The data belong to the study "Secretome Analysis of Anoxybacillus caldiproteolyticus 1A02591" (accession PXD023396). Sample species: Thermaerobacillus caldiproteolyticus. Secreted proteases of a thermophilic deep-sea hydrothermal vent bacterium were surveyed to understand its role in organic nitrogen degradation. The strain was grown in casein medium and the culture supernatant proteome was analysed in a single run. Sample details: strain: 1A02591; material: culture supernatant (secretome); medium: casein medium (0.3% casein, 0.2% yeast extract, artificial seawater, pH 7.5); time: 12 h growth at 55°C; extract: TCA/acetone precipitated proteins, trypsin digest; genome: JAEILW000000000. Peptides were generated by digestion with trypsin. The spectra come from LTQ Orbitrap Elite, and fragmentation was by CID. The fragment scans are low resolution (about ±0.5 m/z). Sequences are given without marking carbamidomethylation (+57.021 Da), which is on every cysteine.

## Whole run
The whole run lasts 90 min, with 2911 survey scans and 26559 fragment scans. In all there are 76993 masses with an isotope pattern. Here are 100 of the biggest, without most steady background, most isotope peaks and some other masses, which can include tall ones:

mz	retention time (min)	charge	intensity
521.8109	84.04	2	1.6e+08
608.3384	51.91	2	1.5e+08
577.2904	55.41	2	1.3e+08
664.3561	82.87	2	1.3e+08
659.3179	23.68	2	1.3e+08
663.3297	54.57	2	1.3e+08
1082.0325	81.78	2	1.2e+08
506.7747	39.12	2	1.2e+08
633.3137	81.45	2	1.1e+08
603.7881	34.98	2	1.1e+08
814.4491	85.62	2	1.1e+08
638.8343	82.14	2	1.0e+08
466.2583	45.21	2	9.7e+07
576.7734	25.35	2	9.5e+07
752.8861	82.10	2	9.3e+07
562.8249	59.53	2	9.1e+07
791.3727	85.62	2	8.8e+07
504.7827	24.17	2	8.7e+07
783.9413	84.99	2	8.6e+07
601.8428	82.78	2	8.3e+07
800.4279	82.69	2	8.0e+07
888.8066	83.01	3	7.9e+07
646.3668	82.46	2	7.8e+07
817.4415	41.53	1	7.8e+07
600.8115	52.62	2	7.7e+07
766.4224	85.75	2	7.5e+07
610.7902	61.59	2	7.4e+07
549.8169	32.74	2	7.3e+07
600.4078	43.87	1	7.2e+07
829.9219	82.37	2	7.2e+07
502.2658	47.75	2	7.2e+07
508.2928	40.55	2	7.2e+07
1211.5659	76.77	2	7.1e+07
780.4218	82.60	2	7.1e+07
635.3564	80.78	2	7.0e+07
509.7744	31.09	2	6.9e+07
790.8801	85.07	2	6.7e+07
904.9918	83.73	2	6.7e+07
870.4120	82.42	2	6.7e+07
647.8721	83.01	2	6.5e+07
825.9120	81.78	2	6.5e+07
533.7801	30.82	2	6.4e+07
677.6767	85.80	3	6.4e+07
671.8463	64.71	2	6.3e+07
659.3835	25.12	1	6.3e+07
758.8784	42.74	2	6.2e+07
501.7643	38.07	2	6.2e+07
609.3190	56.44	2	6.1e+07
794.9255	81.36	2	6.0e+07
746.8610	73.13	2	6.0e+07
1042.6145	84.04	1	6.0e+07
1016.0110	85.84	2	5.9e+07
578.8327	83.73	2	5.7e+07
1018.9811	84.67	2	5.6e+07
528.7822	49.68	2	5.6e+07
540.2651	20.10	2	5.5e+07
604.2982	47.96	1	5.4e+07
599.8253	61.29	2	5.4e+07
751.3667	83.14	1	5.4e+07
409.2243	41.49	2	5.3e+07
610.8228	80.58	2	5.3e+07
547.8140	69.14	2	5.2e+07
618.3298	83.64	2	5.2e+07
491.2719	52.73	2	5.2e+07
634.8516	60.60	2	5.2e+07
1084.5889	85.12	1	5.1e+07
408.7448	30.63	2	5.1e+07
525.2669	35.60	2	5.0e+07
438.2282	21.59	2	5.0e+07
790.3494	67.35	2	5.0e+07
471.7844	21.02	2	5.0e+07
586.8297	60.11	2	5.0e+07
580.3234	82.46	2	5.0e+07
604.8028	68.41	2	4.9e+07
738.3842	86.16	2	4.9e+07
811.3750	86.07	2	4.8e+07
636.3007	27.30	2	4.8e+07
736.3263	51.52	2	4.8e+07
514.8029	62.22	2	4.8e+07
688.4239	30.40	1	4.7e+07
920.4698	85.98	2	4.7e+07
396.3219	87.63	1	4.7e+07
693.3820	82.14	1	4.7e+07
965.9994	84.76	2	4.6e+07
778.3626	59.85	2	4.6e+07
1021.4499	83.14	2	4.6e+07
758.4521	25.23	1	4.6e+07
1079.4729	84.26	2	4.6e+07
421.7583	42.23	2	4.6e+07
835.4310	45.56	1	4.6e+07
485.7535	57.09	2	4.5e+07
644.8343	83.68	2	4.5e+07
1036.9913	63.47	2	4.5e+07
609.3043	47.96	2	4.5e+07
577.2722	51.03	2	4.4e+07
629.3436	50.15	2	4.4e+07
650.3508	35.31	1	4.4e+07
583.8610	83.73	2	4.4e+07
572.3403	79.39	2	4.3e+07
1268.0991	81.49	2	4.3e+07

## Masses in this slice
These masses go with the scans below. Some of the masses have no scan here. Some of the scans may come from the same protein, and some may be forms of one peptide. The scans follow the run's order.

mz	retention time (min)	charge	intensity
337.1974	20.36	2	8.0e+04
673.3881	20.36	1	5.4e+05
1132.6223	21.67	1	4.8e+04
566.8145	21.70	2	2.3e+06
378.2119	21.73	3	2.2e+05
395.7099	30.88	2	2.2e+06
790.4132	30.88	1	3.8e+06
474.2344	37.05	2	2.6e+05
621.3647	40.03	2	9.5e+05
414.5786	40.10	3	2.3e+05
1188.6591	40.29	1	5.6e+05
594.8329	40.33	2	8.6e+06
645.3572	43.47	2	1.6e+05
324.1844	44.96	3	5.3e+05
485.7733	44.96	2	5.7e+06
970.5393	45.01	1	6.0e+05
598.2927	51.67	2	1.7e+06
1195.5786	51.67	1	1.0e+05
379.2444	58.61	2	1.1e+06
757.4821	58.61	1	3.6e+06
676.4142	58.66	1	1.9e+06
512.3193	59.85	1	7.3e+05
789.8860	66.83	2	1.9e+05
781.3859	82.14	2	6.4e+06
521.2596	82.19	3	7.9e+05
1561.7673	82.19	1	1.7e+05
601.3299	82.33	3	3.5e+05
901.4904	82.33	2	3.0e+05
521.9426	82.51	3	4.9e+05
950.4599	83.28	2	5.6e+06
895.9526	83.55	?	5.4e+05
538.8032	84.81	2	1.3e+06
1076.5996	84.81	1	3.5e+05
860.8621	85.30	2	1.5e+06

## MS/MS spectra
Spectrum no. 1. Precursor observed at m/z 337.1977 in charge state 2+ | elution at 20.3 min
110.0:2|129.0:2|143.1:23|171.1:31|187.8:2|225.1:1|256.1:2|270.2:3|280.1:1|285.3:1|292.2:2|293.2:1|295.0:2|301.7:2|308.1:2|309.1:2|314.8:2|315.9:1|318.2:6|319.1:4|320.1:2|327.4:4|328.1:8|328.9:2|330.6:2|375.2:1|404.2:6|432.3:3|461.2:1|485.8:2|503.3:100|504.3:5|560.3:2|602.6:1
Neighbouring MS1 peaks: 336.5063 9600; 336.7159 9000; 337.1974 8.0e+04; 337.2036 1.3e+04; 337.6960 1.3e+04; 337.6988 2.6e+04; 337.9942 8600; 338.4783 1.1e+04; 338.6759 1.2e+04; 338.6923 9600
Putative IDs:
1. AVVDAAK: strong
Protein: Deoxyribose-phosphate aldolase (deoC, A0A7W0BWK2, Thermaerobacillus caldiproteolyticus)
Peak annotations:
143.1 a2
171.1 b2
270.2 b3
301.7 y6(2+)
328.1 parent-18(2+)
404.2 y4
503.3 y5
504.3 y5 iso1

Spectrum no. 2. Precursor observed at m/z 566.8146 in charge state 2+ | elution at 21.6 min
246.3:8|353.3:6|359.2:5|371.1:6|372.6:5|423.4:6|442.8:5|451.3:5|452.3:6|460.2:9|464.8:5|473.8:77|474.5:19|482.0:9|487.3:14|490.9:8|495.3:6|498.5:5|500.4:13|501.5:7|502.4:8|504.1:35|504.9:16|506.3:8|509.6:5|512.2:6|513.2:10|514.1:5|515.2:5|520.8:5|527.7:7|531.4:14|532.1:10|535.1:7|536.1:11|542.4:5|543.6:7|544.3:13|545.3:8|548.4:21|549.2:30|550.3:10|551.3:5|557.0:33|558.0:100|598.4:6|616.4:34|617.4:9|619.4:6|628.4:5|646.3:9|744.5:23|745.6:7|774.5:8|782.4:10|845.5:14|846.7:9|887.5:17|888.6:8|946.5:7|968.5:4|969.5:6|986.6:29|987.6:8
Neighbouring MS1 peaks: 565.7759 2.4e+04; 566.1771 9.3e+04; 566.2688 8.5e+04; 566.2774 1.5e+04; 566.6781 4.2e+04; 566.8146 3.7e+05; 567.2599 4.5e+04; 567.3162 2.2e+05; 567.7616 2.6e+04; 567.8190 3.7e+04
Putative IDs:
1. ADTTKEQIVK: very strong
Protein: Deoxyribose-phosphate aldolase (deoC, A0A7W0BWK2, Thermaerobacillus caldiproteolyticus)
Peak annotations:
246.3 y2
359.2 y3
371.1 b4-18
423.4 y7(2+)
473.8 y8(2+)
487.3 y4
531.4 y9(2+)
558.0 parent-18(2+)
598.4 y5-18
616.4 y5
617.4 y5 iso1
628.4 b6-18
646.3 b6
744.5 y6
745.6 y6 iso1
774.5 b7
845.5 y7
846.7 y7 iso1
887.5 b8
888.6 b8 iso1
946.5 y8
968.5 b9-18
969.5 b9-17
986.6 b9
987.6 b9 iso1

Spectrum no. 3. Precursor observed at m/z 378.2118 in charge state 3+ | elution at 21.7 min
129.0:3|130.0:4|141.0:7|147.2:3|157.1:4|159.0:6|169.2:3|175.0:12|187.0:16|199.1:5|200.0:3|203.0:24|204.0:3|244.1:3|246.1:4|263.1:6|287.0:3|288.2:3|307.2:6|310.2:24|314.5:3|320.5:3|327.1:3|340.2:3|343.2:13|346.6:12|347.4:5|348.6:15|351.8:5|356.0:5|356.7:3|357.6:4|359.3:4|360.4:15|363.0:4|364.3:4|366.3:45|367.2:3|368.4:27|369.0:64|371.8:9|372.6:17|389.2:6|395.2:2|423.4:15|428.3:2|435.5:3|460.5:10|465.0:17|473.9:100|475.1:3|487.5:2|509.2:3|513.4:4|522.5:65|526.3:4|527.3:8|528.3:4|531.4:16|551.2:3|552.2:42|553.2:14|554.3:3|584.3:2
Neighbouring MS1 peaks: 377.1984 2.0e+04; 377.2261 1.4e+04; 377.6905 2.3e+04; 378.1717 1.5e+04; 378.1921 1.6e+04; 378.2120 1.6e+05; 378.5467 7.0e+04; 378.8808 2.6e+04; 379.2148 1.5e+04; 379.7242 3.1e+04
The same neutral mass as scan 2, in a different charge state and at about the same time. Recurring here: that scan's y2, y3, y4, y7(2+), y8(2+) and y9(2+).
Putative IDs:
1. ADTTKEQIVK: very strong
Protein: Deoxyribose-phosphate aldolase (deoC, A0A7W0BWK2, Thermaerobacillus caldiproteolyticus)
Peak annotations:
147.2 y1
187.0 b2
246.1 y2
359.3 y3
389.2 b4
423.4 y7(2+)
465.0 y8-18(2+)
473.9 y8(2+)
487.5 y4
522.5 y9-18(2+)
531.4 y9(2+)

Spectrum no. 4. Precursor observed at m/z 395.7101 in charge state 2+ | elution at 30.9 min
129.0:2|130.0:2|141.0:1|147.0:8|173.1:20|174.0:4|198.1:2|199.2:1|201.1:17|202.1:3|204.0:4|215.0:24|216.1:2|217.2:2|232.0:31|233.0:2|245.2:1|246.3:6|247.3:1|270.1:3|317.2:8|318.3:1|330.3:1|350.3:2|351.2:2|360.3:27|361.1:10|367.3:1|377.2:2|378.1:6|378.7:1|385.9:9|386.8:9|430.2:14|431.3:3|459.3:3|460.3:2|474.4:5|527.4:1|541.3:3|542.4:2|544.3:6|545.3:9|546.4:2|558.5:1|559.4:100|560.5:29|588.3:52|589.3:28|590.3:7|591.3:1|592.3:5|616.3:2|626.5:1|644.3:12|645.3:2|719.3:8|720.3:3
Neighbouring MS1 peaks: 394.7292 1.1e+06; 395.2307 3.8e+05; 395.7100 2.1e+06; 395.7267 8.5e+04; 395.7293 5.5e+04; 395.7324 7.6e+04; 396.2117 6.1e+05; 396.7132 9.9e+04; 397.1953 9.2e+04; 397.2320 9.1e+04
Putative IDs:
1. ACELAVK: very strong
Protein: Deoxyribose-phosphate aldolase (deoC, A0A7W0BWK2, Thermaerobacillus caldiproteolyticus)
Peak annotations:
147.0 y1
204.0 a2
215.0 b2-17
232.0 b2
317.2 y3
360.3 y6(2+)
361.1 b3
430.2 y4
431.3 y4 iso1
541.3 y5-18
545.3 b5
546.4 b5 iso1
559.4 y5
560.5 y5 iso1
644.3 b6
645.3 b6 iso1
719.3 y6
720.3 y6 iso1

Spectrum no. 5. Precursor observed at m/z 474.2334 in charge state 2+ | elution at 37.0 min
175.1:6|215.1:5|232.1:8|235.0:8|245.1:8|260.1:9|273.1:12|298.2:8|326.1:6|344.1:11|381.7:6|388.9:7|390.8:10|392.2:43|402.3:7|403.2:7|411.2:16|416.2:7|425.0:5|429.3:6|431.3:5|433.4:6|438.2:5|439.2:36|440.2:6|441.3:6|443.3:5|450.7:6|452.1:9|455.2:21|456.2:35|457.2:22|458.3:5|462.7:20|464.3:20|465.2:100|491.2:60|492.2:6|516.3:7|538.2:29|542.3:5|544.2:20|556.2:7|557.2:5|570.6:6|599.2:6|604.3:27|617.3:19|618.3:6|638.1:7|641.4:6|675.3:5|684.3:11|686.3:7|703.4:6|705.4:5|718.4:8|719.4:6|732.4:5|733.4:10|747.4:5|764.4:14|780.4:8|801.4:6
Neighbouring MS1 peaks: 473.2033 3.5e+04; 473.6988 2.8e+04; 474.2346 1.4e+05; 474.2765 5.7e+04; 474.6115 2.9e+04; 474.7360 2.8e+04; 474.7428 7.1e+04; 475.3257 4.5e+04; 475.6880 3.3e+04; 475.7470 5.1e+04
Putative IDs:
1. EDVIVCGR: very strong
Protein: Tagatose-6-phosphate kinase (HNR31_002739, A0A7V9Z8D6, Thermaerobacillus caldiproteolyticus)
Peak annotations:
175.1 y1
215.1 y2-17
232.1 y2
245.1 b2
326.1 b3-18
344.1 b3
392.2 y3
439.2 b4-18
440.2 b4-18 iso1
465.2 parent-18(2+)
491.2 y4
492.2 y4 iso1
538.2 b5-18
556.2 b5
604.3 y5
703.4 y6
801.4 y7-17

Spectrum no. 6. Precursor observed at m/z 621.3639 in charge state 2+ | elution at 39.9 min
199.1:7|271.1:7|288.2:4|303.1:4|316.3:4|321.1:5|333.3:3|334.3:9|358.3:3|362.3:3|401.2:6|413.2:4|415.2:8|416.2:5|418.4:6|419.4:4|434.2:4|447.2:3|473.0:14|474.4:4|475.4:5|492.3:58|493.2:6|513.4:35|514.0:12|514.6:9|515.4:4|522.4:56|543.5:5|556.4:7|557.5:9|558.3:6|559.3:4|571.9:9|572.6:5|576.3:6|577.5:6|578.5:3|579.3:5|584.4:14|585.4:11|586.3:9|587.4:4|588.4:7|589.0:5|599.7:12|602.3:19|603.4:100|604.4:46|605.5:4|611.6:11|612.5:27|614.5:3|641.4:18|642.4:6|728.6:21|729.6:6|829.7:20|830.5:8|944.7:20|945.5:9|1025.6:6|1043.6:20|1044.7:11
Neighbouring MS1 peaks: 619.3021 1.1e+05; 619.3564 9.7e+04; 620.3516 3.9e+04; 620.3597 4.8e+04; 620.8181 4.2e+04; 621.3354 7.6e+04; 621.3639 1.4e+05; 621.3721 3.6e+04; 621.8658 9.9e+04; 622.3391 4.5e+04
Putative IDs:
1. VVVDTSGPALKR: very strong
Protein: Tagatose-6-phosphate kinase (HNR31_002739, A0A7V9Z8D6, Thermaerobacillus caldiproteolyticus)
Peak annotations:
413.2 b4
473.0 y9(2+)
513.4 y10-18(2+)
522.4 y10(2+)
571.9 y11(2+)
584.4 y5
612.5 parent-18(2+)
641.4 y6
642.4 y6 iso1
728.6 y7
729.6 y7 iso1
829.7 y8
830.5 y8 iso1
944.7 y9
945.5 y9 iso1
1025.6 y10-18
1043.6 y10
1044.7 y10 iso1

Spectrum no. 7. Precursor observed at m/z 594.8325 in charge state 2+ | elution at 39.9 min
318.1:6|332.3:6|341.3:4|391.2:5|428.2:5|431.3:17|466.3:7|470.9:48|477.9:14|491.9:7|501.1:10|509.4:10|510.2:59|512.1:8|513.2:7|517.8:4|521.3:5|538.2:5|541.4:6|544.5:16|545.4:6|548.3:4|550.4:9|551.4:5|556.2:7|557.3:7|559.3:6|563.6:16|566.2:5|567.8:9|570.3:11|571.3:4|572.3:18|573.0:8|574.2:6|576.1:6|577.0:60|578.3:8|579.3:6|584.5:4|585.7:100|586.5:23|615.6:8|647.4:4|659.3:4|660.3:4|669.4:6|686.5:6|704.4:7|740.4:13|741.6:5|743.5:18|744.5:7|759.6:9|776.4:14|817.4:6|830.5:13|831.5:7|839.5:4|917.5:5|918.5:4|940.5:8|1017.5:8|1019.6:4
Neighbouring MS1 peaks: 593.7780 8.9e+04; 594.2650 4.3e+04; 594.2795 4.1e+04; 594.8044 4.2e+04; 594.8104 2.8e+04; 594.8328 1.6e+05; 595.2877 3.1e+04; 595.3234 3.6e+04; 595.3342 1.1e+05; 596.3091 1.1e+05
Putative IDs:
1. IGTSSGAAIVQGK: very strong
Protein: Deoxyribose-phosphate aldolase (deoC, A0A7W0BWK2, Thermaerobacillus caldiproteolyticus)
Peak annotations:
332.3 y3
341.3 b4-18
428.2 b5-18
431.3 y4
510.2 y11(2+)
544.5 y5
545.4 y5 iso1
556.2 b7-18
585.7 parent-18(2+)
669.4 y7-17
686.5 y7
740.4 b9-18
741.6 b9-18 iso1
743.5 y8
744.5 y8 iso1
830.5 y9
831.5 y9 iso1
839.5 b10-18
917.5 y10

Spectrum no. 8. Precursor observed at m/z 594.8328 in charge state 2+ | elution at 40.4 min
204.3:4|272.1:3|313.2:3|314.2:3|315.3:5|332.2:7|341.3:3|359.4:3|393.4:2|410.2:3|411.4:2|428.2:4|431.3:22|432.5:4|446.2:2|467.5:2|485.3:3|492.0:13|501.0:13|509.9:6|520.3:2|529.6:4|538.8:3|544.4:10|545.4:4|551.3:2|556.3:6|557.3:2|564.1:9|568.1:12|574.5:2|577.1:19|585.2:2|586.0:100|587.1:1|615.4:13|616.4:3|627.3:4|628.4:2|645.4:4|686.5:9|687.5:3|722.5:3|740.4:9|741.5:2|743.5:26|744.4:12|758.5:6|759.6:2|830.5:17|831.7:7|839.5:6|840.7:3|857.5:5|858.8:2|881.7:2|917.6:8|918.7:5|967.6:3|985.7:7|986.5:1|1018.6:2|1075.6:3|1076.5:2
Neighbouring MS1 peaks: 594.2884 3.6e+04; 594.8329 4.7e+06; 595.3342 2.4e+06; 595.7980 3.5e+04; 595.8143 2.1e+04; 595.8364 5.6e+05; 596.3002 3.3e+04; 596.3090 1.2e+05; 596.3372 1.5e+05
Same precursor as scan 7. Shared peaks include that scan's y3, y4, y5, y7, y8, y9, y10 and y11(2+).
Putative IDs:
1. IGTSSGAAIVQGK: very strong
Protein: Deoxyribose-phosphate aldolase (deoC, A0A7W0BWK2, Thermaerobacillus caldiproteolyticus)
Peak annotations:
204.3 y2
272.1 b3
314.2 y3-18
315.3 y3-17
332.2 y3
341.3 b4-18
428.2 b5-18
431.3 y4
432.5 y4 iso1
446.2 b5
485.3 b6-18
501.0 y11-18(2+)
509.9 y11(2+)
544.4 y5
545.4 y5 iso1
556.3 b7-18
586.0 parent-18(2+)
615.4 y6
616.4 y6 iso1
627.3 b8-18
628.4 b8-18 iso1
645.4 b8
686.5 y7
687.5 y7 iso1
740.4 b9-18
741.5 b9-18 iso1
743.5 y8
744.4 y8 iso1
758.5 b9
759.6 b9 iso1
830.5 y9
839.5 b10-18
840.7 b10-18 iso1
857.5 b10
917.6 y10
918.7 y10 iso1
967.6 b11-18
1018.6 y11
1075.6 y12
1076.5 y12 iso1

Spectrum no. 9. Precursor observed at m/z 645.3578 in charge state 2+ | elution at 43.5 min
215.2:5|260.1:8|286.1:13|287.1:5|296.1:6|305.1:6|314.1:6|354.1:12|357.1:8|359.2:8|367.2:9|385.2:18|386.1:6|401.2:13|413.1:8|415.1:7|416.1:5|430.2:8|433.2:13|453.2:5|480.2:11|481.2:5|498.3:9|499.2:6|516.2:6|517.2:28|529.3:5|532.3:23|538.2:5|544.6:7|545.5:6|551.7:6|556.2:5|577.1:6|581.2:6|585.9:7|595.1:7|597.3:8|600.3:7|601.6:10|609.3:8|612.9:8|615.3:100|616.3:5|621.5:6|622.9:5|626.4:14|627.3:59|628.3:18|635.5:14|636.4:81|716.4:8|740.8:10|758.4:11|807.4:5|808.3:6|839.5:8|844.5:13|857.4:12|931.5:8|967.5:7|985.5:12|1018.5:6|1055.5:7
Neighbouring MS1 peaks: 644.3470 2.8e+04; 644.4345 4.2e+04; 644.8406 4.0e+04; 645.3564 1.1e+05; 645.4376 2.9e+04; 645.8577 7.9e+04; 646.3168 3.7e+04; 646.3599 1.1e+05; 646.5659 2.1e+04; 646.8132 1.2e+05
Against scan 8, the neutral mass is about 101.05 Da heavier. Recurring here: that scan's b9 and b10. Moved by the same mass: scan 8's y2 to 305.1 (y3 here), y3 to 433.2 (y4 here), y4 to 532.3 (y5 here), y6 to 716.4 (y7 here), y8 to 844.5 (y9 here).
Putative IDs:
1. IGTSSGAAIVQGKT: very strong
Protein: Deoxyribose-phosphate aldolase (deoC, A0A7W0BWK2, Thermaerobacillus caldiproteolyticus)
Peak annotations:
305.1 y3
359.2 b4
385.2 y8-18(2+)
415.1 y4-18
433.2 y4
532.3 y5
556.2 b7-18
627.3 y6-18 or b8-18
636.4 parent-18(2+)
716.4 y7
758.4 b9
839.5 b10-18
844.5 y9
857.4 b10
931.5 y10
967.5 b11-18
985.5 b11
1018.5 y11

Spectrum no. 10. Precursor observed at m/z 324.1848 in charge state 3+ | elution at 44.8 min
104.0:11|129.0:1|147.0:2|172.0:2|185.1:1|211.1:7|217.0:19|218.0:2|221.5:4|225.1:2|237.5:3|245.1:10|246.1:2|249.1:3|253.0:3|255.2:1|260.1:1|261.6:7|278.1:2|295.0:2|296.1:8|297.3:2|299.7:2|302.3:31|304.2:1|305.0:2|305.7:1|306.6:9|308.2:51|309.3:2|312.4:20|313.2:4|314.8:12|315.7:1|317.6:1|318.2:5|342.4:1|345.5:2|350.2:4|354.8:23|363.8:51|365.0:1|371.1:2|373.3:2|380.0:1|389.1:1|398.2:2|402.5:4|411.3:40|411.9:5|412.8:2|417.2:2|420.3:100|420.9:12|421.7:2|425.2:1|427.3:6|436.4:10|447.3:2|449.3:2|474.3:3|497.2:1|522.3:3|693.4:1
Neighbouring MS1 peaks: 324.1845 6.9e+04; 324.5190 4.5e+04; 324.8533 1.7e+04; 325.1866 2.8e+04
Putative IDs:
1. MIDHTLLK: very strong
Protein: Deoxyribose-phosphate aldolase (deoC, A0A7W0BWK2, Thermaerobacillus caldiproteolyticus)
Peak annotations:
104.0 immonium M
217.0 a2
245.1 b2
249.1 b4(2+)
306.6 y5(2+)
354.8 y6-18(2+)
363.8 y6(2+)
373.3 y3
411.3 y7-18(2+)
420.3 y7(2+)
474.3 y4

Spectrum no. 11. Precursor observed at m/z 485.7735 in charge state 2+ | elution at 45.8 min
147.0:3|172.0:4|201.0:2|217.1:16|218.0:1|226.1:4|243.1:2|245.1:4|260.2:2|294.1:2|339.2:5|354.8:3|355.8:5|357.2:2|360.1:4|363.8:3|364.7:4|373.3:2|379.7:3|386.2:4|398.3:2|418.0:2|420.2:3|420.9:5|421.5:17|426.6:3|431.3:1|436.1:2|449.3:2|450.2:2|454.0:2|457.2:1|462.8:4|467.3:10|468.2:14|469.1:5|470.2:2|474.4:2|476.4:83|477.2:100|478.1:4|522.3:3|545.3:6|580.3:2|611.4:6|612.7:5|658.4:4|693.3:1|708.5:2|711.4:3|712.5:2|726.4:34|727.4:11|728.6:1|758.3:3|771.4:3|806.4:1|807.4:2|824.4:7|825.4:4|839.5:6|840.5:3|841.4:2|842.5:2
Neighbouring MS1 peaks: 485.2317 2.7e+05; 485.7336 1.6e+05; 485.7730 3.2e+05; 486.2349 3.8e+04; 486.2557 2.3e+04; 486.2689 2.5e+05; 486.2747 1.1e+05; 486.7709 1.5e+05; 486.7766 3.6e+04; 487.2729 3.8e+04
The same neutral mass as scan 10, in a different charge state. Recurring here: that scan's b2, y3, y4 and y7(2+).
Putative IDs:
1. MIDHTLLK: very strong
Protein: Deoxyribose-phosphate aldolase (deoC, A0A7W0BWK2, Thermaerobacillus caldiproteolyticus)
Peak annotations:
147.0 y1
217.1 a2
245.1 b2
260.2 y2
360.1 b3
373.3 y3
420.2 y7(2+)
474.4 y4
477.2 parent-18(2+)
611.4 y5
711.4 b6
712.5 b6 iso1
726.4 y6
727.4 y6 iso1
824.4 b7
825.4 b7 iso1
839.5 y7
840.5 y7 iso1

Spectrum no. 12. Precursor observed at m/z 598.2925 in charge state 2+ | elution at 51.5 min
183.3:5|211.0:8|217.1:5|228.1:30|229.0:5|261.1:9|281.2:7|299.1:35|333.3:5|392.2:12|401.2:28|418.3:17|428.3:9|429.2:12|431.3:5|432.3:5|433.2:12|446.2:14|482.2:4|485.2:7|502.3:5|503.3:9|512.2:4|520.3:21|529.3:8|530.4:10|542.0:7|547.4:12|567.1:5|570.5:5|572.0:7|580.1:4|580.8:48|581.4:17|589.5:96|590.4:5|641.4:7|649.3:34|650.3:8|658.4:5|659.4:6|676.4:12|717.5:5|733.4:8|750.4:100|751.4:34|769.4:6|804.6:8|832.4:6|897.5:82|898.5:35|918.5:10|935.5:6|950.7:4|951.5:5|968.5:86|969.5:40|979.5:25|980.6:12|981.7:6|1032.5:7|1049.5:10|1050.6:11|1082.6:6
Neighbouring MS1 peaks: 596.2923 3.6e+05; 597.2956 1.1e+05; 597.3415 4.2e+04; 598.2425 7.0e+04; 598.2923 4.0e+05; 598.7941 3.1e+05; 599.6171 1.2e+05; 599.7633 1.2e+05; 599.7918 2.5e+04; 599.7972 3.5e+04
Putative IDs:
1. LNAFTEQMNK: very strong
Protein: 2-(1,2-epoxy-1,2-dihydrophenyl)acetyl-CoA isomerase (HNR31_001946, A0A7V9Z749, Thermaerobacillus caldiproteolyticus)
Peak annotations:
211.0 b2-17
228.1 b2
261.1 y2
281.2 b3-18
299.1 b3
392.2 y3
418.3 a4
428.3 b4-18
429.2 b4-17
446.2 b4
502.3 y4-18
503.3 y4-17
520.3 y4
529.3 b5-18
530.4 b5-17
542.0 y9(2+)
547.4 b5
589.5 parent-18(2+)
649.3 y5
650.3 y5 iso1
658.4 b6-18
659.4 b6-17
676.4 b6
733.4 y6-17
750.4 y6
751.4 y6 iso1
804.6 b7
897.5 y7
898.5 y7 iso1
918.5 b8-17
935.5 b8
951.5 y8-17
968.5 y8
969.5 y8 iso1
1032.5 b9-17
1049.5 b9
1082.6 y9

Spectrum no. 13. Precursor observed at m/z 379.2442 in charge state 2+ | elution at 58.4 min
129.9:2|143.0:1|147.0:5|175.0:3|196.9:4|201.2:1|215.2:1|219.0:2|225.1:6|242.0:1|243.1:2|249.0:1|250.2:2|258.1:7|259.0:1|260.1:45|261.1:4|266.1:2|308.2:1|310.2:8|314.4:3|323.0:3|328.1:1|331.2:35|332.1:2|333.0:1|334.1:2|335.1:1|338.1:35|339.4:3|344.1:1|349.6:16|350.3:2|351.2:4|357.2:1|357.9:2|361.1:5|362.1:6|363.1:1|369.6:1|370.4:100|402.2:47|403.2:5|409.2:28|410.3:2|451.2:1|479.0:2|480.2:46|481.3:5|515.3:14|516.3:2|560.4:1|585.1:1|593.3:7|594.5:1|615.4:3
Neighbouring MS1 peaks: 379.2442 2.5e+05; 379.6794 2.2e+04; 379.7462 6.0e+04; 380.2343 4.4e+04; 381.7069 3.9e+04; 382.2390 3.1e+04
Putative IDs:
1. EIIAALK: strong
Protein: 2-(1,2-epoxy-1,2-dihydrophenyl)acetyl-CoA isomerase (HNR31_001946, A0A7V9Z749, Thermaerobacillus caldiproteolyticus)
Peak annotations:
147.0 y1
225.1 b2-18
260.1 y2
331.2 y3
338.1 b3-18
370.4 parent-18(2+)
402.2 y4
403.2 y4 iso1
409.2 b4-18
410.3 b4-18 iso1
480.2 b5-18
481.3 b5-18 iso1
515.3 y5
516.3 y5 iso1
593.3 b6-18

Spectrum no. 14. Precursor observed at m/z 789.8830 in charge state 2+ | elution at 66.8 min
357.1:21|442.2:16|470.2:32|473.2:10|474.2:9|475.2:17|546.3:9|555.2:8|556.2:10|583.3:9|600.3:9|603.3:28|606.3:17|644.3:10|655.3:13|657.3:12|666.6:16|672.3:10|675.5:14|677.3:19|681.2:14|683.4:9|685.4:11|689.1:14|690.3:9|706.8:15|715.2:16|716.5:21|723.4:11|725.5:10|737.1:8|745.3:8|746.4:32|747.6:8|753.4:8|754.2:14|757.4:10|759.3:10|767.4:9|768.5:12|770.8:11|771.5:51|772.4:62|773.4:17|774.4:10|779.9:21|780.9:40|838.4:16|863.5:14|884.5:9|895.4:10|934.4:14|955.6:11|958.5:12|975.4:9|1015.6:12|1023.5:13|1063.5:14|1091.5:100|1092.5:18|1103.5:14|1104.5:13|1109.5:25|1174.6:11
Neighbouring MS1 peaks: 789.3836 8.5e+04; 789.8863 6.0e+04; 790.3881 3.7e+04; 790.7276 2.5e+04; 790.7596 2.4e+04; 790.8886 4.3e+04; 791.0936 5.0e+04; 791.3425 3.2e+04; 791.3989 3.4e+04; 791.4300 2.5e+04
Putative IDs:
1. DLQSAEAM(ox)IQAGATR via the M+1 peak: very strong
Protein: Deoxyribose-phosphate aldolase (deoC, A0A7W0BWK2, Thermaerobacillus caldiproteolyticus)
Peak annotations:
357.1 b3
475.2 y5
603.3 y6
644.3 b6
675.5 y13(2+)
715.2 b7
716.5 y7
863.5 y8
934.4 y9
975.4 b9
1063.5 y10
1103.5 b10
1174.6 b11

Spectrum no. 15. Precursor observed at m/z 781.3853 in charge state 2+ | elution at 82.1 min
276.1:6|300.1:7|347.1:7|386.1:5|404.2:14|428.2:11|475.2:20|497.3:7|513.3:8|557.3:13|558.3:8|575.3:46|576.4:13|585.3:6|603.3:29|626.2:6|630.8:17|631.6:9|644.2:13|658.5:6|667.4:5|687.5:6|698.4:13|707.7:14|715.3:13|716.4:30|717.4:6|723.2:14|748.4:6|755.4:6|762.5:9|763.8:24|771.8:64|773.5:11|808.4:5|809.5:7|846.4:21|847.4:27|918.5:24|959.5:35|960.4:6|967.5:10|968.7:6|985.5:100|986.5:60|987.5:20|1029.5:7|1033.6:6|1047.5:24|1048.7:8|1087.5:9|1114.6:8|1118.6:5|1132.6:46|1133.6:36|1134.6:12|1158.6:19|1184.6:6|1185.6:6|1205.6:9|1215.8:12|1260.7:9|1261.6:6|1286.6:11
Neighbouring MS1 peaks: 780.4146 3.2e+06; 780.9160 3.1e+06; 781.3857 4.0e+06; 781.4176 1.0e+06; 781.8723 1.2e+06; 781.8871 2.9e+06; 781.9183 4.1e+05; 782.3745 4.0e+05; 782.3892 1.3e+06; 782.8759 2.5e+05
Putative IDs:
1. DLQSAEAMIQAGATR: very strong
Protein: Deoxyribose-phosphate aldolase (deoC, A0A7W0BWK2, Thermaerobacillus caldiproteolyticus)
Peak annotations:
276.1 y2
347.1 y3
404.2 y4
475.2 y5
497.3 b5-18
585.3 y6-18
603.3 y6
626.2 b6-18
644.2 b6
667.4 y13(2+)
698.4 y7-18
715.3 b7
716.4 y7
717.4 y7 iso1
846.4 b8
847.4 y8
918.5 y9
959.5 b9
960.4 b9 iso1
1029.5 y10-18
1047.5 y10
1087.5 b10
1118.6 y11
1158.6 b11
1205.6 y12
1286.6 b13

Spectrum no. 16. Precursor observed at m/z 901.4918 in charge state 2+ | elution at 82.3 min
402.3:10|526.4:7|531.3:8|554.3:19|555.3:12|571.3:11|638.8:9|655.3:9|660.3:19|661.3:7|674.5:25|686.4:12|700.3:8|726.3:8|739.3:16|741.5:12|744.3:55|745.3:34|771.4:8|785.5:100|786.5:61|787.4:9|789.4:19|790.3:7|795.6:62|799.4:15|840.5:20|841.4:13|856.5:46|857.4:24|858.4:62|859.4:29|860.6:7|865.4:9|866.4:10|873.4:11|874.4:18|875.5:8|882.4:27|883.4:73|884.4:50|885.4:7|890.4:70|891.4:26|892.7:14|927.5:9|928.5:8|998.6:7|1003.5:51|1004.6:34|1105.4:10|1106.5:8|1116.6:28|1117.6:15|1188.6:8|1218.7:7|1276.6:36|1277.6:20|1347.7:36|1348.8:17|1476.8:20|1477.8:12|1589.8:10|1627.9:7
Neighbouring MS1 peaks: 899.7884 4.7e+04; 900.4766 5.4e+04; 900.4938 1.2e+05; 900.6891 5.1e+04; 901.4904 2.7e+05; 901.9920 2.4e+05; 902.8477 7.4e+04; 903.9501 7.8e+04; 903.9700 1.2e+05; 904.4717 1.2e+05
Putative IDs:
1. VIIEACLLTEEEKVR: very strong
Protein: Deoxyribose-phosphate aldolase (deoC, A0A7W0BWK2, Thermaerobacillus caldiproteolyticus)
Peak annotations:
402.3 y3
526.4 b5
531.3 y4
638.8 y10(2+)
660.3 y5
661.3 y5 iso1
674.5 y11(2+)
686.4 b6
771.4 y6-18
789.4 y6
790.3 y6 iso1
795.6 y13(2+)
799.4 b7
873.4 y7-17
890.4 y7
891.4 y7 iso1
1003.5 y8
1004.6 y8 iso1
1116.6 y9
1117.6 y9 iso1
1276.6 y10
1277.6 y10 iso1
1347.7 y11
1348.8 y11 iso1
1476.8 y12
1477.8 y12 iso1
1589.8 y13
1627.9 b14

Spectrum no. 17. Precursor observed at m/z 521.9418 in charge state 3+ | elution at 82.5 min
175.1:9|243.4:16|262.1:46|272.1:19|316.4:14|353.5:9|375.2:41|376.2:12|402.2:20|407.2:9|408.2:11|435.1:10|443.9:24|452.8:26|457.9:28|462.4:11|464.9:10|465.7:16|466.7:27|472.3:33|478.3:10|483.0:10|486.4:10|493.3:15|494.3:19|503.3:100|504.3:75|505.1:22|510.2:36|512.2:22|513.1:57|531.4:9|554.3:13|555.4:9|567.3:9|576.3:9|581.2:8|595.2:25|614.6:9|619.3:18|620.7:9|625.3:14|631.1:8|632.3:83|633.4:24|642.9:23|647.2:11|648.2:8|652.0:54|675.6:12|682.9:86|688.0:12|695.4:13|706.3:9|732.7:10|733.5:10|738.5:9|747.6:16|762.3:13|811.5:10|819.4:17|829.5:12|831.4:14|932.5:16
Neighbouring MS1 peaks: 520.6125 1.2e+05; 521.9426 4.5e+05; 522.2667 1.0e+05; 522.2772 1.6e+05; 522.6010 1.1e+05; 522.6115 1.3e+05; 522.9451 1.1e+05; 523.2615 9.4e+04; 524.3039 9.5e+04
Putative IDs: unassigned

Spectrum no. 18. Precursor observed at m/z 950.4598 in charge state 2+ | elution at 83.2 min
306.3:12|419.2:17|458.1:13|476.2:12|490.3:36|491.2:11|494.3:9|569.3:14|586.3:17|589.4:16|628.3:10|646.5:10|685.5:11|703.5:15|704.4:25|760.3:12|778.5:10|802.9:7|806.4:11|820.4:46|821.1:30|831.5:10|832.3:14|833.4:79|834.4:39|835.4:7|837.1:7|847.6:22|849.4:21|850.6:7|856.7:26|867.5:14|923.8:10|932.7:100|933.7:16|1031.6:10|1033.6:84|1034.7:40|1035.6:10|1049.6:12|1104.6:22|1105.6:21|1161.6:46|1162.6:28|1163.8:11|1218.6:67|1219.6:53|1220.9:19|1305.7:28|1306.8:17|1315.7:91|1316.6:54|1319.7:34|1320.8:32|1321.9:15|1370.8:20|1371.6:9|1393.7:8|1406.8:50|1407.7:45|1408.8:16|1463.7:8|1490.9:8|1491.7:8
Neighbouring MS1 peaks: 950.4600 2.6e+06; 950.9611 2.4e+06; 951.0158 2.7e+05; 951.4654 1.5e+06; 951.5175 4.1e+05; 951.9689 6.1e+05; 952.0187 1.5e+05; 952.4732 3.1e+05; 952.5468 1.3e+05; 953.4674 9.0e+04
Putative IDs:
1. TSTGFSTGGATVEDVALMR: very strong
Protein: Deoxyribose-phosphate aldolase (deoC, A0A7W0BWK2, Thermaerobacillus caldiproteolyticus)
Peak annotations:
306.3 y2
419.2 y3
476.2 b5-18
490.3 y4
491.2 y4 iso1
494.3 b5
589.4 y5
704.4 y6
833.4 y7
834.4 y7 iso1
847.6 y17-18(2+)
849.4 b10-18
856.7 y17(2+)
867.5 b10
932.7 y8
933.7 y8 iso1
1033.6 y9
1034.7 y9 iso1
1049.6 b12-18
1104.6 y10
1161.6 y11
1162.6 y11 iso1
1218.6 y12
1219.6 y12 iso1
1319.7 y13
1320.8 y13 iso1
1406.8 y14
1407.7 y14 iso1
1463.7 b16-18

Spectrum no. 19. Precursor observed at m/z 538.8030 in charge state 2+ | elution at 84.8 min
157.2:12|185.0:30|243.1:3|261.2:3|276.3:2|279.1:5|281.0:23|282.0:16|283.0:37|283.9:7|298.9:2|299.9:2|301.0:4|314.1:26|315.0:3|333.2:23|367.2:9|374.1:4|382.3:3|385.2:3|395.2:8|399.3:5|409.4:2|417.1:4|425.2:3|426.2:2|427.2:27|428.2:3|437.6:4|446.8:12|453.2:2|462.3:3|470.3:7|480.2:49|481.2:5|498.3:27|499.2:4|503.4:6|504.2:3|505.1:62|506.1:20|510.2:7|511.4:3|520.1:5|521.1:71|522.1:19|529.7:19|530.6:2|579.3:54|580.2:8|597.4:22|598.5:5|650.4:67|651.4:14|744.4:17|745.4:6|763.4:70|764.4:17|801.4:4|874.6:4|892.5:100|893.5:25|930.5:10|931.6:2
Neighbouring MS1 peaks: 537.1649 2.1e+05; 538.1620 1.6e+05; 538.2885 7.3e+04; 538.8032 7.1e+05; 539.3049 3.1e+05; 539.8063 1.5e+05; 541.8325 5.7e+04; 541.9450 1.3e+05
Putative IDs:
1. ALELAVFGEK: very strong
Protein: 2-(1,2-epoxy-1,2-dihydrophenyl)acetyl-CoA isomerase (HNR31_001946, A0A7V9Z749, Thermaerobacillus caldiproteolyticus)
Peak annotations:
157.2 a2
185.0 b2
276.3 y2
314.1 b3
333.2 y3
382.3 y7(2+)
399.3 a4
427.2 b4
428.2 b4 iso1
446.8 y8(2+)
470.3 a5
480.2 y4
481.2 y4 iso1
498.3 b5
499.2 b5 iso1
503.4 y9(2+)
529.7 parent-18(2+)
579.3 y5
580.2 y5 iso1
597.4 b6
598.5 b6 iso1
650.4 y6
651.4 y6 iso1
744.4 b7
763.4 y7
764.4 y7 iso1
801.4 b8
892.5 y8
893.5 y8 iso1
930.5 b9
931.6 b9 iso1

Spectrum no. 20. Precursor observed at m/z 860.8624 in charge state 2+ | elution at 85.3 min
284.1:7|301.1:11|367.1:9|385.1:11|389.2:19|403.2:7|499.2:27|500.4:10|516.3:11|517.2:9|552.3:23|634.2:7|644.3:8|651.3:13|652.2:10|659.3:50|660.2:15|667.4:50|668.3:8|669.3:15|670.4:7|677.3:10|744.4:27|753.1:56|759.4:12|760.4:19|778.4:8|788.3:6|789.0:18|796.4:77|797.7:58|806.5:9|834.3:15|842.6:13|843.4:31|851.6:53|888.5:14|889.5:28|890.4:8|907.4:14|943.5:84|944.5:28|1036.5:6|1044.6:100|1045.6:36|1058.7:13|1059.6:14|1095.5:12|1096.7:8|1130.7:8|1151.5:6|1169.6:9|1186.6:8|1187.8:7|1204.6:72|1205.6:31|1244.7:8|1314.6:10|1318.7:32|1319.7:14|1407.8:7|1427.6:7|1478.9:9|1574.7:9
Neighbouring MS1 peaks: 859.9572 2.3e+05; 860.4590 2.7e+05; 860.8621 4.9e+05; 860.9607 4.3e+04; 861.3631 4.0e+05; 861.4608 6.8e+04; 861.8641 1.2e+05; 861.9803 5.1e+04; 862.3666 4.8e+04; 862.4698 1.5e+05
Putative IDs:
1. ESWNCTFEDYLEK: very strong
Protein: 2-(1,2-epoxy-1,2-dihydrophenyl)acetyl-CoA isomerase (HNR31_001946, A0A7V9Z749, Thermaerobacillus caldiproteolyticus)
Peak annotations:
385.1 b3-18
389.2 y3
403.2 b3
499.2 b4-18
500.4 b4-18 iso1
517.2 b4
552.3 y4
659.3 b5-18
667.4 y5
668.3 y5 iso1
677.3 b5
753.1 y11(2+)
760.4 b6-18
796.4 y6
851.6 parent-18(2+)
907.4 b7-18
943.5 y7
944.5 y7 iso1
1036.5 b8-18
1044.6 y8
1045.6 y8 iso1
1151.5 b9-18
1169.6 b9
1186.6 y9-18
1187.8 y9-18 iso1
1204.6 y9
1205.6 y9 iso1
1314.6 b10-18
1318.7 y10
1319.7 y10 iso1
1427.6 b11-18
1574.7 b12

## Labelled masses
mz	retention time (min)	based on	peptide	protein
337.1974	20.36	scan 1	AVVDAAK	deoC
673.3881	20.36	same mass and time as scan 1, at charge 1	AVVDAAK	deoC
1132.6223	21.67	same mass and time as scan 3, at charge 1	ADTTKEQIVK	deoC
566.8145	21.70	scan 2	ADTTKEQIVK	deoC
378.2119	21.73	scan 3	ADTTKEQIVK	deoC
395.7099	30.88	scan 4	ACELAVK	deoC
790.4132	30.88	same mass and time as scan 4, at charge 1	ACELAVK	deoC
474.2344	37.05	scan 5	EDVIVCGR	Tagatose-6-phosphate kinase (A0A7V9Z8D6)
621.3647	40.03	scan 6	VVVDTSGPALKR	Tagatose-6-phosphate kinase (A0A7V9Z8D6)
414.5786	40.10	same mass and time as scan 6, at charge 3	VVVDTSGPALKR	Tagatose-6-phosphate kinase (A0A7V9Z8D6)
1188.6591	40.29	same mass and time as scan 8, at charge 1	IGTSSGAAIVQGK	deoC
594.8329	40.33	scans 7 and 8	IGTSSGAAIVQGK	deoC
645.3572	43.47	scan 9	IGTSSGAAIVQGKT	deoC
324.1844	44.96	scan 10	MIDHTLLK	deoC
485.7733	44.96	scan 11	MIDHTLLK	deoC
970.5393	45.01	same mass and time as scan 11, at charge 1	MIDHTLLK	deoC
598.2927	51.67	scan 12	LNAFTEQMNK	2-(1,2-epoxy-1,2-dihydrophenyl)acetyl-CoA isomerase (A0A7V9Z749)
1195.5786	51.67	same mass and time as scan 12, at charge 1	LNAFTEQMNK	2-(1,2-epoxy-1,2-dihydrophenyl)acetyl-CoA isomerase (A0A7V9Z749)
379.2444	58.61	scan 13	EIIAALK	2-(1,2-epoxy-1,2-dihydrophenyl)acetyl-CoA isomerase (A0A7V9Z749)
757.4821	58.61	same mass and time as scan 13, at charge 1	EIIAALK	2-(1,2-epoxy-1,2-dihydrophenyl)acetyl-CoA isomerase (A0A7V9Z749)
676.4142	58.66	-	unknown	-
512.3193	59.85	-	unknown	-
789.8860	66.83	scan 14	DLQSAEAM(ox)IQAGATR via the M+1 peak	deoC
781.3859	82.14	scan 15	DLQSAEAMIQAGATR	deoC
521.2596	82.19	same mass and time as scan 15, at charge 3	DLQSAEAMIQAGATR	deoC
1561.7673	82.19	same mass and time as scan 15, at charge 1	DLQSAEAMIQAGATR	deoC
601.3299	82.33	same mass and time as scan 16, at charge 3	VIIEACLLTEEEKVR	deoC
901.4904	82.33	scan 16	VIIEACLLTEEEKVR	deoC
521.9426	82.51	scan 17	unknown	-
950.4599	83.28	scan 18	TSTGFSTGGATVEDVALMR	deoC
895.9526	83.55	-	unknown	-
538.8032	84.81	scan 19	ALELAVFGEK	2-(1,2-epoxy-1,2-dihydrophenyl)acetyl-CoA isomerase (A0A7V9Z749)
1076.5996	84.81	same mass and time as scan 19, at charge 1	ALELAVFGEK	2-(1,2-epoxy-1,2-dihydrophenyl)acetyl-CoA isomerase (A0A7V9Z749)
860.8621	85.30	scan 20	ESWNCTFEDYLEK	2-(1,2-epoxy-1,2-dihydrophenyl)acetyl-CoA isomerase (A0A7V9Z749)

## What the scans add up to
- Scans 1, 2, 3, 4, 7, 8, 9, 10, 11, 14, 15, 16 and 18: 9 peptides of Deoxyribose-phosphate aldolase (deoC, A0A7W0BWK2, Thermaerobacillus caldiproteolyticus). These scans cover residues 8-25, 113-119, 126-147, 155-173 and 190-218 of its 223 residues.
- Scans 5 and 6: 2 peptides of Tagatose-6-phosphate kinase (HNR31_002739, A0A7V9Z8D6, Thermaerobacillus caldiproteolyticus). These scans cover residues 158-169 and 197-204 of its 303 residues.
- Scans 12, 13, 19 and 20: 4 peptides of 2-(1,2-epoxy-1,2-dihydrophenyl)acetyl-CoA isomerase (HNR31_001946, A0A7V9Z749, Thermaerobacillus caldiproteolyticus). These scans cover residues 24-40, 155-164 and 213-225 of its 257 residues.